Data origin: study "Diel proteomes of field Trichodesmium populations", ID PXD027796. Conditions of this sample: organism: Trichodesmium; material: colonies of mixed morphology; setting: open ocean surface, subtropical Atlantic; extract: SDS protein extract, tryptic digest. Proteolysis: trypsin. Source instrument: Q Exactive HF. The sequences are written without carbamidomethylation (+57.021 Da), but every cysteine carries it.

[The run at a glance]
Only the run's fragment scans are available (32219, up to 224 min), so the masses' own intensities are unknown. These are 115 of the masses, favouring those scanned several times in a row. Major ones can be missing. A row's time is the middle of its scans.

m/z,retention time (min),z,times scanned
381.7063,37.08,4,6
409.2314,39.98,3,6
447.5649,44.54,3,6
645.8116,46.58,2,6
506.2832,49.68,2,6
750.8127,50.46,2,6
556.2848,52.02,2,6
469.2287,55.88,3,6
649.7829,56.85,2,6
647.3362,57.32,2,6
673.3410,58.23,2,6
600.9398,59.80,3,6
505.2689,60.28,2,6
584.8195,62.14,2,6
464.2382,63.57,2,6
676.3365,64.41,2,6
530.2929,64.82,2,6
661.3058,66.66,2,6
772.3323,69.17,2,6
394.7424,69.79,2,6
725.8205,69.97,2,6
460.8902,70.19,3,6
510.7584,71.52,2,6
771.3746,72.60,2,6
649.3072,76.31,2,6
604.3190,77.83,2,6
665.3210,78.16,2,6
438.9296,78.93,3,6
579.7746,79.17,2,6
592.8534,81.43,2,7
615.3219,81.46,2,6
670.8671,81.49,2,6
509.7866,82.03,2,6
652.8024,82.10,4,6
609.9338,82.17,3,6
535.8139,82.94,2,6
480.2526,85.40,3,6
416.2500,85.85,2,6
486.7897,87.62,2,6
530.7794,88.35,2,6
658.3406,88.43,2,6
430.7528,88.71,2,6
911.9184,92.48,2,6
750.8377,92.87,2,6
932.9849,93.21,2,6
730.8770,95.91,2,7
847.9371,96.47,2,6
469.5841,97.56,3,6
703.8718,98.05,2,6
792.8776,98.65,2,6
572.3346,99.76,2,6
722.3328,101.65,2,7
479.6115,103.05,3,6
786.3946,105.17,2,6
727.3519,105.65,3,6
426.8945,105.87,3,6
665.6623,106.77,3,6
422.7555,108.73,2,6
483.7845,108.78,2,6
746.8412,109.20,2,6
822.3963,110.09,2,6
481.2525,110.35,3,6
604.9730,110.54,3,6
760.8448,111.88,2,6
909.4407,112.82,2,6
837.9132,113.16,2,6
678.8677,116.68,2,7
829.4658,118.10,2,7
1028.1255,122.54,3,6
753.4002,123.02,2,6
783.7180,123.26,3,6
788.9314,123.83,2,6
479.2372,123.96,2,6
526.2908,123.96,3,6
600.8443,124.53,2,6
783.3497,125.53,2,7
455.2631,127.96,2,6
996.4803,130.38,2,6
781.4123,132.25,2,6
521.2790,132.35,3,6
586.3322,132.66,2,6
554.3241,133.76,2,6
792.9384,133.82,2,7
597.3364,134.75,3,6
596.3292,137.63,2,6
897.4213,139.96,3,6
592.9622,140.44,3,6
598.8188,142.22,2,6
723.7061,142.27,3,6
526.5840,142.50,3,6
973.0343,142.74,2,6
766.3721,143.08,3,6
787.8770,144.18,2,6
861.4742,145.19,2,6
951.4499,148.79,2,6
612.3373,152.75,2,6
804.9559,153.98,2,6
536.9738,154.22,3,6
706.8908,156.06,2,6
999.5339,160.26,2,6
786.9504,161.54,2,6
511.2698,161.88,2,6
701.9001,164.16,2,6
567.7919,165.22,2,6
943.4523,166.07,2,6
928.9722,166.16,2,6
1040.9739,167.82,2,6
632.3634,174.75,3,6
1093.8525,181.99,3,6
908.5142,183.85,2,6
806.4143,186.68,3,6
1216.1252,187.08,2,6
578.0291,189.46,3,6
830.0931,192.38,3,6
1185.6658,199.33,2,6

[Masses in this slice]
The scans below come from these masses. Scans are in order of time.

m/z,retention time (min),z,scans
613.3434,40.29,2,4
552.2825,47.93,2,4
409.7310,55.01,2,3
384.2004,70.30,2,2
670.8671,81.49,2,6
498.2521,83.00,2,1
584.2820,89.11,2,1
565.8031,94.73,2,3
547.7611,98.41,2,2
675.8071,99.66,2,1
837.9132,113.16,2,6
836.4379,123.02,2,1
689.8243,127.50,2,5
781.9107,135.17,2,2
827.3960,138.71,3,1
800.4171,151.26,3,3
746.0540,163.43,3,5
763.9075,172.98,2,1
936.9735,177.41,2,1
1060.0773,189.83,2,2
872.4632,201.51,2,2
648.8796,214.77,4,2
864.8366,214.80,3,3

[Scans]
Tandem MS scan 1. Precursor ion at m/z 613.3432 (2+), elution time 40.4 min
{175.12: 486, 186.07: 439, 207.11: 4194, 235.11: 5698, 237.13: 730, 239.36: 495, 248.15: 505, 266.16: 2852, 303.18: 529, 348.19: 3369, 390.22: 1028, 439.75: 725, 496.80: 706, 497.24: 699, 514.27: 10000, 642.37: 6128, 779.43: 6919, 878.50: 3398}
Interpreted peaks:
175.12	y1 +R
303.18	y2 +Q
514.27	y4 +PN
642.37	y5 +K
779.43	y6 +H
390.22	y6++
878.50	y7 +V
439.75	y7++
235.11	b2 +SF
348.19	b3 +I
497.24	y4-NH3
207.11	a2
237.13	VH internal
266.16	HK internal
Peptide candidates:
#1 SFIVHKPNQR, 0.99

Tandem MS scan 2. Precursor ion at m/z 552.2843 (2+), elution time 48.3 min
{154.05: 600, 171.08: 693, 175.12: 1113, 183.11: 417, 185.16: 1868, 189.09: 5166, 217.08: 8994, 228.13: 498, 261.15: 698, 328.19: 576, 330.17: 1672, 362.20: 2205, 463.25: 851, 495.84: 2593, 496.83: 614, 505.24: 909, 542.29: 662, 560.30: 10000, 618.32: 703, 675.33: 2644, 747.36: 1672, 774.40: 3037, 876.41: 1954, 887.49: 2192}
Interpreted peaks:
261.15	y2 +NK
362.20	y3 +T
463.25	y4 +T
560.30	y5 +P
675.33	y6 +D
774.40	y7 +V
887.49	y8 +I
217.08	b2 +SE
330.17	b3 +I
542.29	y5-H2O
189.09	a2
328.19	IVD internal
Peptide candidates:
#1 SEIVDPTTNK, 0.99

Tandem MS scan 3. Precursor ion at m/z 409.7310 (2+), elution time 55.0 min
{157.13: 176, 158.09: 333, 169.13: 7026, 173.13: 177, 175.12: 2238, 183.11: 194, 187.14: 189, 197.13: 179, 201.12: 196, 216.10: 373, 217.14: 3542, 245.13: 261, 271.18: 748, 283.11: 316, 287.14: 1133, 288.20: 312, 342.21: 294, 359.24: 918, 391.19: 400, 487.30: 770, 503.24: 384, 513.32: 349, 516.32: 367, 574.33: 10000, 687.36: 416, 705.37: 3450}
Interpreted peaks:
175.12	y1 +R
288.20	y2 +L
359.24	y3 +A
487.30	y4 +Q
574.33	y5 +S
705.37	y6 +M
245.13	b2 +LM
158.09	y1-NH3
271.18	y2-NH3
342.21	y3-NH3
687.36	y6-H2O
217.14	a2
216.10	SQ internal
287.14	SQA internal
Peptide candidates:
#1 LMSQALR, 0.98

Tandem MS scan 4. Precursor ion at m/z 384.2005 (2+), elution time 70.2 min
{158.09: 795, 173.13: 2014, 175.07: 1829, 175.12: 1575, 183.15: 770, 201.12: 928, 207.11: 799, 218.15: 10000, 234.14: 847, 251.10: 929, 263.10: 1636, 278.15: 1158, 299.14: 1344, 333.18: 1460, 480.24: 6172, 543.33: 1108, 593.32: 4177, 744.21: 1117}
Interpreted peaks:
218.15	y2 +AK
333.18	y3 +D
480.24	y4 +F
593.32	y5 +I
175.07	b2 +SS
201.12	y2-NH3
263.10	FD internal
Peptide candidates:
#1 SSIFDAK, 0.85
#2 other, 0.15

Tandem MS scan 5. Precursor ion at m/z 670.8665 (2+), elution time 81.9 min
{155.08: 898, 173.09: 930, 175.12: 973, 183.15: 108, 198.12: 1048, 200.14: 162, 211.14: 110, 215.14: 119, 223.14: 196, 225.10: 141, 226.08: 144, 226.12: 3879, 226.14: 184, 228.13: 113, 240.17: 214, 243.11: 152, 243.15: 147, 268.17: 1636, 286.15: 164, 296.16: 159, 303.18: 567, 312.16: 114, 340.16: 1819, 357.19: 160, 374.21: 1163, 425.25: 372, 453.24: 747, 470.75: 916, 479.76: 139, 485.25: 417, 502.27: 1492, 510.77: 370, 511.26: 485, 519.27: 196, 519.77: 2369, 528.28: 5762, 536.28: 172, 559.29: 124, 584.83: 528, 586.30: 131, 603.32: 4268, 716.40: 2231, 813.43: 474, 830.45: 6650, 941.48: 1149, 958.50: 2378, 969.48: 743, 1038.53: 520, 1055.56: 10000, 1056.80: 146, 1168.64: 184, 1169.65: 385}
Interpreted peaks:
175.12	y1 +R
303.18	y2 +Q
374.21	y3 +A
502.27	y4 +Q
603.32	y5 +T
716.40	y6 +L
830.45	y7 +N
958.50	y8 +Q
479.76	y8++
1055.56	y9 +P
528.28	y9++
1168.64	y10 +L
584.83	y10++
173.09	b2 +AT
286.15	y2-NH3
357.19	y3-NH3
485.25	y4-NH3
586.30	y5-NH3
813.43	y7-NH3
941.48	y8-NH3
470.75	y8-H2O++
1038.53	y9-NH3
519.27	y9-H2O++
519.77	y9-NH3++
155.08	b2-H2O
268.17	b3-H2O
183.15	LP-CO internal
198.12	PQ-CO internal
200.14	NL-CO internal
211.14	LP internal
215.14	TL internal
226.12	PQ internal
228.13	NL internal
243.11	QN internal
340.16	PQN internal
453.24	LPQN internal
Peptide candidates:
#1 ATLPQNLTQAQR, 0.99

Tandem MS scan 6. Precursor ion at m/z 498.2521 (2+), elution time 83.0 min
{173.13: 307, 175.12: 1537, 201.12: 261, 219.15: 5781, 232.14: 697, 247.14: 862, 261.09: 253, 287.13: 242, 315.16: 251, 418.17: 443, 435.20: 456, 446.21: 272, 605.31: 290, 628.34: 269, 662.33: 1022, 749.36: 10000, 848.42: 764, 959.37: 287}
Interpreted peaks:
175.12	y1 +R
435.20	y3 +ME
605.31	y5 +GI
662.33	y6 +G
749.36	y7 +S
848.42	y8 +V
247.14	b2 +FV
287.13	y2-NH3
418.17	y3-NH3
219.15	a2
261.09	ME internal
315.16	SGGI internal
Peptide candidates:
#1 FVSGGIMER, 0.99

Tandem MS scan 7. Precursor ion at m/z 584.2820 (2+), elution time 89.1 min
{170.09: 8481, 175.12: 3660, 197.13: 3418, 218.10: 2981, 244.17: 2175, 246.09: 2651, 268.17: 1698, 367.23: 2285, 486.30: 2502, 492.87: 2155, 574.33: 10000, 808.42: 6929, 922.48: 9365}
Interpreted peaks:
175.12	y1 +R
574.33	y5
808.42	y7 +SF
922.48	y8 +N
246.09	b2 +NM
218.10	a2
Peptide candidates:
#1 NMNSFSAIQR, 0.90

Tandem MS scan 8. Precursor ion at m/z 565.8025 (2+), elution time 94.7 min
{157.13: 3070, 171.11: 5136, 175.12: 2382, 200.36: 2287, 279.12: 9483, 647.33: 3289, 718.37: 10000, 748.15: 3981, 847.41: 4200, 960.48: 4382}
Interpreted peaks:
175.12	y1 +R
647.33	y5
718.37	y6 +A
847.41	y7 +E
960.48	y8 +L
171.11	b2 +VA
Peptide candidates:
#1 VALEACIQAR, 0.85
#2 other, 0.15

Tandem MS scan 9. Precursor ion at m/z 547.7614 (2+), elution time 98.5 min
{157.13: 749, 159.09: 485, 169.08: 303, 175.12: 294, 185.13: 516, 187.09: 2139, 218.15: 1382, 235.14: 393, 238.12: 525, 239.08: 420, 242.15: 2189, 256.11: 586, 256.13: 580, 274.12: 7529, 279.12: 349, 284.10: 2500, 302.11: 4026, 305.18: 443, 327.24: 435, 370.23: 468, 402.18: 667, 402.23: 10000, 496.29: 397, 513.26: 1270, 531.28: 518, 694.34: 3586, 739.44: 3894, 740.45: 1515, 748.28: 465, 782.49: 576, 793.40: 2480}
Interpreted peaks:
218.15	y2 +AK
305.18	y3 +S
402.23	y4 +P
531.28	y5 +E
694.34	y6 +Y
793.40	y7 +V
302.11	b2 +DW
513.26	y5-H2O
284.10	b2-H2O
274.12	a2
238.12	PSA-H2O internal
256.13	PSA internal
159.09	imm(W)
Peptide candidates:
#1 DWVYEPSAK, 0.99

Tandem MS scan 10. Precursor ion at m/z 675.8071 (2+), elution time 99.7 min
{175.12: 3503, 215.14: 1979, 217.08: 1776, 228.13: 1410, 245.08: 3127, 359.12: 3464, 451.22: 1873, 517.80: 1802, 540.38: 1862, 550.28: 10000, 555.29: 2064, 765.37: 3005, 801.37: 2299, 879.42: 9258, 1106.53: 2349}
Interpreted peaks:
175.12	y1 +R
550.28	y4 +PFM
765.37	y6 +SQ
879.42	y7 +N
1106.53	y9 +NI
245.08	b2 +DE
359.12	b3 +N
217.08	a2
228.13	NI internal
Peptide candidates:
#1 DENINSQPFMR, 0.99

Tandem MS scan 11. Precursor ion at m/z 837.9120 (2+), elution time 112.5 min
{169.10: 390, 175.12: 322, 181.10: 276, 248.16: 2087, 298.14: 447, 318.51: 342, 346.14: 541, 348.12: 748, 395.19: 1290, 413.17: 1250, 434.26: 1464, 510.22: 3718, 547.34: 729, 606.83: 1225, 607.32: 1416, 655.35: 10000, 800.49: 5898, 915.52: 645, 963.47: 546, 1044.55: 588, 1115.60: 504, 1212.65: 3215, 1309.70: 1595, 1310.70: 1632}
Interpreted peaks:
248.16	y2 +TK
434.26	y4 +SV
547.34	y5 +L
800.49	y8 +PGV
915.52	y9 +D
1044.55	y10 +E
1115.60	y11 +A
1212.65	y12 +P
606.83	y12++
1309.70	y13 +P
655.35	y13++
348.12	b3-H2O
169.10	PA internal
298.14	PAE internal
395.19	PPAE internal
413.17	PAED internal
510.22	PPAED internal
607.32	y12++ isotope
1310.70	y13 isotope
Peptide candidates:
#1 DSYPPAEDPGVLSVTK, 0.99

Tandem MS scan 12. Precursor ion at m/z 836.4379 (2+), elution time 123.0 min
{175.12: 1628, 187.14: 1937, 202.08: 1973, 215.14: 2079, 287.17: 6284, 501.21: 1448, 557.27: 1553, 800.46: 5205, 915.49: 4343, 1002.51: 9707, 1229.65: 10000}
Interpreted peaks:
175.12	y1 +R
800.46	y7
915.49	y8 +N(deam)
1002.51	y9 +S
1229.65	y12 +GGI
202.08	b3 +SGG
557.27	b7
Peptide candidates:
#1 SGGIQGGISN(deam)GENIVLR, 0.90

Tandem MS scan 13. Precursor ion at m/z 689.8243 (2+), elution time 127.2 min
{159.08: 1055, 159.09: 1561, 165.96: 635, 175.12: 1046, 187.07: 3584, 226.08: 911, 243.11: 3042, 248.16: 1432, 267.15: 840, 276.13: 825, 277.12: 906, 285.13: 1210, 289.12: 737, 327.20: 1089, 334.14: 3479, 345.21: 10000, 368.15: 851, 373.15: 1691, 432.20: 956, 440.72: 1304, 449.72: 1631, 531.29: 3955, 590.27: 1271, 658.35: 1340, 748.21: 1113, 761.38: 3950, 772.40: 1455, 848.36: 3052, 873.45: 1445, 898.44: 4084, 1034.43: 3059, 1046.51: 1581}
Interpreted peaks:
248.16	y2 +TK
345.21	y3 +P
531.29	y4 +W
761.38	y6 +TE
898.44	y7 +H
449.72	y7++
187.07	b2 +GQ(deam)
334.14	b3 +F
848.36	b7
1034.43	b8 +W
327.20	y3-H2O
440.72	y7-H2O++
159.08	a2
277.12	Q(deam)F internal
285.13	FH internal
368.15	HTE internal
432.20	FFH internal
159.09	imm(W)
Peptide candidates:
#1 GQ(deam)FFHTEWPTK, 0.98

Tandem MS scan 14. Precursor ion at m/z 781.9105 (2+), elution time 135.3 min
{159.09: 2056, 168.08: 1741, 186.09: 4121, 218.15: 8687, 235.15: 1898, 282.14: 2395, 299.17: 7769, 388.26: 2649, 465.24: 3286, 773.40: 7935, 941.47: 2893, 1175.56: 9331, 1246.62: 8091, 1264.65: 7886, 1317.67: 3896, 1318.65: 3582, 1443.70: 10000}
Interpreted peaks:
218.15	y2 +AK
388.26	y4 +AV
1264.65	y13
186.09	b2 +QG
299.17	b3 +L
1175.56	b12
1246.62	b13 +A
168.08	b2-H2O
282.14	b3-NH3
773.40	precursor-NH3++
Peptide candidates:
#1 QGLPNLAGSSIDAVAK, carrying a sodium ion in place of a proton (+21.982 Da) at an undetermined site, 0.40
#2 other, 0.60

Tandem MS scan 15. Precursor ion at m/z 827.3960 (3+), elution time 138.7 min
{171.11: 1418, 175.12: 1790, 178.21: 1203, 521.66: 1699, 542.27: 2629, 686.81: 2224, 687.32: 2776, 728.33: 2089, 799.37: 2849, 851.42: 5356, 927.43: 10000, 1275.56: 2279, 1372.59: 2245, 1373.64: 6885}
Interpreted peaks:
175.12	y1 +R
542.27	y4 +GYF
728.33	y6 +GE
799.37	y7 +A
927.43	y9 +GA
1275.56	y13
686.81	y14++ +P
851.42	b7
687.32	y14++ isotope
Peptide candidates:
#1 LLHNCNVVGTPGSGFGAAGEGYFR, 0.90

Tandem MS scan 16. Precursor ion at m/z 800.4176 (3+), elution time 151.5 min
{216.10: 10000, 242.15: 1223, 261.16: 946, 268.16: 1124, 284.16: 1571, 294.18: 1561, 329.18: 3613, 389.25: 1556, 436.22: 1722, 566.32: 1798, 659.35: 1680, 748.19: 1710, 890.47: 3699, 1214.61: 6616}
Interpreted peaks:
261.16	y2 +NK
389.25	y3 +K
1214.61	y10
890.47	y16++
216.10	b2 +TN
329.18	b3 +L
242.15	LQ internal
268.16	PGL internal
566.32	PGLANI internal
Peptide candidates:
#1 TNLQYPGLANIPSHLEFDKNK, 0.90

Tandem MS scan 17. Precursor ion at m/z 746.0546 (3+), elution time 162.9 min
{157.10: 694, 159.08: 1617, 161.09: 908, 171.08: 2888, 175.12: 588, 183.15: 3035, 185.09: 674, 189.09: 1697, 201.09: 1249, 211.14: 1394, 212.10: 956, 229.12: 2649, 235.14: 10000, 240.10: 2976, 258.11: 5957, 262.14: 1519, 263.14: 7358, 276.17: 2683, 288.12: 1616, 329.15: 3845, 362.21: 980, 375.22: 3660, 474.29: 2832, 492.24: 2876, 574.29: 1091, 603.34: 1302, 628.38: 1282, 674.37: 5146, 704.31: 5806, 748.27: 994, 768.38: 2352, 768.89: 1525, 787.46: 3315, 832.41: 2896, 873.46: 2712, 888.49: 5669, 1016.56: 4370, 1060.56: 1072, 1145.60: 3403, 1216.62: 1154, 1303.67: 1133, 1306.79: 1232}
Interpreted peaks:
262.14	y2 +DK
375.22	y3 +L
474.29	y4 +V
603.34	y5 +E
674.37	y6 +A
787.46	y7 +I
888.49	y8 +T
1016.56	y9 +Q
1145.60	y10 +E
211.14	b2-NH3
Peptide candidates:
#1 KVTPMKSTSEEQTIAEVLDK via the M+2 peak, 0.85
#2 other, 0.15

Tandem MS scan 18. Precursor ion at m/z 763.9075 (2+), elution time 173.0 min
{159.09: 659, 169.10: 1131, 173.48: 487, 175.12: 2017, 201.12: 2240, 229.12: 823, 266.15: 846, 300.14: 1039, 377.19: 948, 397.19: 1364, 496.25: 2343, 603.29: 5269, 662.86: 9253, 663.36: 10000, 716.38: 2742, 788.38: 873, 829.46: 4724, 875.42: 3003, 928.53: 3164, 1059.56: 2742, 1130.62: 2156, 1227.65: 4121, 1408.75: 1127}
Interpreted peaks:
175.12	y1 +R
377.19	y3 +AM
603.29	y5 +PE
716.38	y6 +L
829.46	y7 +L
928.53	y8 +V
1059.56	y9 +M
1130.62	y10 +A
1227.65	y11 +P
662.86	y12++ +P
169.10	PA internal
266.15	PPA internal
300.14	PAM internal
397.19	PPAM internal
496.25	PPAMV internal
663.36	y12++ isotope
Peptide candidates:
#1 TTPPAMVLLPEAMR, 0.99

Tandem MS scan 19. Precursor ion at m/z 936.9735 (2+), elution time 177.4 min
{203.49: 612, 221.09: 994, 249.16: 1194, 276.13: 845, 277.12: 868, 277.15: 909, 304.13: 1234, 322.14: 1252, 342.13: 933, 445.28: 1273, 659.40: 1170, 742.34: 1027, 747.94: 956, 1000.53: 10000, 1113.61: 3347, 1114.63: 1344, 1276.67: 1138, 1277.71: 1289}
Interpreted peaks:
445.28	y4
659.40	y6 +TL
1000.53	y9 +PED
1113.61	y10 +L
1276.67	y11 +Y
221.09	b2 +YG
322.14	b3 +T
304.13	b3-H2O
249.16	YL-CO internal
276.13	FQ internal
277.15	YL internal
342.13	PED internal
Peptide candidates:
#1 YGTFQYLPEDTLNAIK, 0.90

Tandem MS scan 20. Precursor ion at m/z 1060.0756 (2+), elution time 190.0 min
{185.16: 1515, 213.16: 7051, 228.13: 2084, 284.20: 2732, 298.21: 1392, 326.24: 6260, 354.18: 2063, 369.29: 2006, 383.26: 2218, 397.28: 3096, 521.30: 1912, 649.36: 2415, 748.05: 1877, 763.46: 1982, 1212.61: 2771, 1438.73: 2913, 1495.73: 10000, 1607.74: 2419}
Interpreted peaks:
521.30	y4
649.36	y5 +Q
1212.61	y10
1438.73	y12 +PE
1495.73	y13 +G
213.16	b2 +VL
326.24	b3 +L
397.28	b4 +A
185.16	a2
228.13	VQ internal
284.20	LAV internal
298.21	LLA internal
Peptide candidates:
#1 VLLAVQGPEAE(me)SYVQQFVK, 0.35
#2 other, 0.65

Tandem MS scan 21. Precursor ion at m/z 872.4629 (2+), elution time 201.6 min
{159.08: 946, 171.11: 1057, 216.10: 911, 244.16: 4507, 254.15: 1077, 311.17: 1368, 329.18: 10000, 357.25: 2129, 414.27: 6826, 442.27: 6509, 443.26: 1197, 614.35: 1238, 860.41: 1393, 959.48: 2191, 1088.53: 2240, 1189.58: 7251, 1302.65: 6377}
Interpreted peaks:
244.16	y2 +PK
357.25	y3 +L
614.35	y6 +AAD
860.41	y8 +MD
959.48	y9 +V
1088.53	y10 +E
1189.58	y11 +T
1302.65	y12 +I
159.08	b2 +TG
329.18	b4 +LG
442.27	b5 +I
254.15	b3-H2O
311.17	b4-H2O
414.27	a5
171.11	GL internal
Peptide candidates:
#1 TGLGIITEVMDAADLPK, 0.99

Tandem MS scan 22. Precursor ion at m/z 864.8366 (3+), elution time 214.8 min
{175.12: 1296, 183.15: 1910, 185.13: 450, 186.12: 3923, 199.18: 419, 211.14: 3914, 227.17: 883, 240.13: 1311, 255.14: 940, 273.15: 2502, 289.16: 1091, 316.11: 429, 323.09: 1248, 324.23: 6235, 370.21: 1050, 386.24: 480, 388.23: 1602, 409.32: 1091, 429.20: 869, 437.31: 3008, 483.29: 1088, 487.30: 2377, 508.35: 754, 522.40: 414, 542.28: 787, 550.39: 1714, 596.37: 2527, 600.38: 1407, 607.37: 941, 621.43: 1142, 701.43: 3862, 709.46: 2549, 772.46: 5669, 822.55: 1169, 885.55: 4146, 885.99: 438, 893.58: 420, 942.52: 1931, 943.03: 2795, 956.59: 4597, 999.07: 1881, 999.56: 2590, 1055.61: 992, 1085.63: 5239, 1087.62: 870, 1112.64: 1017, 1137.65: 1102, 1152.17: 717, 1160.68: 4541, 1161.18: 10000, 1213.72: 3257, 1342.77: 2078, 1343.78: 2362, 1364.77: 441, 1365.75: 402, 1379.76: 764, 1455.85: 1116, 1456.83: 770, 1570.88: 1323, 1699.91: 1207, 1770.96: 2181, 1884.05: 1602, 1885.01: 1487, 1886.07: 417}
Interpreted peaks:
175.12	y1 +R
289.16	y2 +N
388.23	y3 +V
487.30	y4 +V
600.38	y5 +L
701.43	y6 +T
772.46	y7 +A
885.55	y8 +L
956.59	y9 +A
1085.63	y10 +E
1213.72	y11 +K
607.37	y11++
1342.77	y12 +E
1455.85	y13 +I
1570.88	y14 +D
1699.91	y15 +E
1770.96	y16 +A
885.99	y16++
1884.05	y17 +L
942.52	y17++
999.07	y18++ +I
1055.61	y19++ +L
1160.68	y21++ +PL
273.15	b3 +SGK
370.21	b4 +P
483.29	b5 +L
596.37	b6 +L
709.46	b7 +I
822.55	b8 +L
893.58	b9 +A
1137.65	b11 +ED
1379.76	b13 +IE
1152.17	y21-NH3++
255.14	b3-H2O
183.15	PL-CO internal
185.13	LA internal
186.12	GK internal
199.18	LL-CO internal
211.14	PL internal
227.17	LL internal
316.11	AED internal
324.23	PLL internal
429.20	LAED internal
437.31	PLLI internal
550.39	PLLIL internal
621.43	PLLILA internal
999.56	y18++ isotope
1161.18	y21++ isotope
1343.78	y12 isotope
Peptide candidates:
#1 SGKPLLILAEDIEKEALATLVVNR, 0.99

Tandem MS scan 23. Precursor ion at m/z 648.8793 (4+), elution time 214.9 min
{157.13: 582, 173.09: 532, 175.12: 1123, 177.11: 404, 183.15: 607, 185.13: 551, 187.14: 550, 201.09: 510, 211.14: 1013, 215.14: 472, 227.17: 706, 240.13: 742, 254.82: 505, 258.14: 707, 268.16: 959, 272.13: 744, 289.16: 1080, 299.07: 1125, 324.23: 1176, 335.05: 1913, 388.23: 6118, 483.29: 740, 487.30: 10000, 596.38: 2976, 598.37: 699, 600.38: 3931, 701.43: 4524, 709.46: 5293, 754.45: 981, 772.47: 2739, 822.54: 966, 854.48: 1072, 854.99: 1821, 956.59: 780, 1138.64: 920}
Same neutral mass as scan 22, at another charge and at about the same time. Shared peaks include scan 22's y1, y2, y3, y4, y5, y6, y7 and y9.
Interpreted peaks:
175.12	y1 +R
289.16	y2 +N
388.23	y3 +V
487.30	y4 +V
600.38	y5 +L
701.43	y6 +T
772.47	y7 +A
956.59	y9 +AL
483.29	b5
596.38	b6 +L
709.46	b7 +I
822.54	b8 +L
854.48	b16++
272.13	y2-NH3
598.37	y11-H2O++
157.13	LA-CO internal
173.09	AT internal
183.15	PL-CO internal
185.13	LA internal
187.14	TL-CO internal
201.09	AE internal
211.14	PL internal
215.14	TL internal
227.17	LL internal
240.13	EK-H2O internal
258.14	EK internal
324.23	PLL internal
854.99	b16++ isotope
Peptide candidates:
#1 SGKPLLILAEDIEKEALATLVVNR, 0.99

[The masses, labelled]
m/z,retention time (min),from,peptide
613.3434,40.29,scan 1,SFIVHKPNQR
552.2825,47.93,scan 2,SEIVDPTTNK
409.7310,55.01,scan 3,LMSQALR
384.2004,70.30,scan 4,SSIFDAK
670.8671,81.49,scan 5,ATLPQNLTQAQR
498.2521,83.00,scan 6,FVSGGIMER
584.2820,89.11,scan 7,NMNSFSAIQR
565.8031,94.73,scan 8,VALEACIQAR
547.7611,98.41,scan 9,DWVYEPSAK
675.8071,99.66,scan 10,DENINSQPFMR
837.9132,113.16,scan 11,DSYPPAEDPGVLSVTK
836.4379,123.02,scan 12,SGGIQGGISN(deam)GENIVLR
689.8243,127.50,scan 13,GQ(deam)FFHTEWPTK
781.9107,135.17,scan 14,"QGLPNLAGSSIDAVAK and a sodium ion in place of a proton (+21.982 Da), position not fixed by the fragments (only a guess)"
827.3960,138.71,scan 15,LLHNCNVVGTPGSGFGAAGEGYFR
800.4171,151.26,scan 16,TNLQYPGLANIPSHLEFDKNK
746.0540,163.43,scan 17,KVTPMKSTSEEQTIAEVLDK via the M+2 peak
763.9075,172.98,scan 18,TTPPAMVLLPEAMR
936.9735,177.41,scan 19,YGTFQYLPEDTLNAIK
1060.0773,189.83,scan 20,VLLAVQGPEAE(me)SYVQQFVK (only a guess)
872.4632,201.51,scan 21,TGLGIITEVMDAADLPK
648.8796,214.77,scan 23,SGKPLLILAEDIEKEALATLVVNR
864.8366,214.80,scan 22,SGKPLLILAEDIEKEALATLVVNR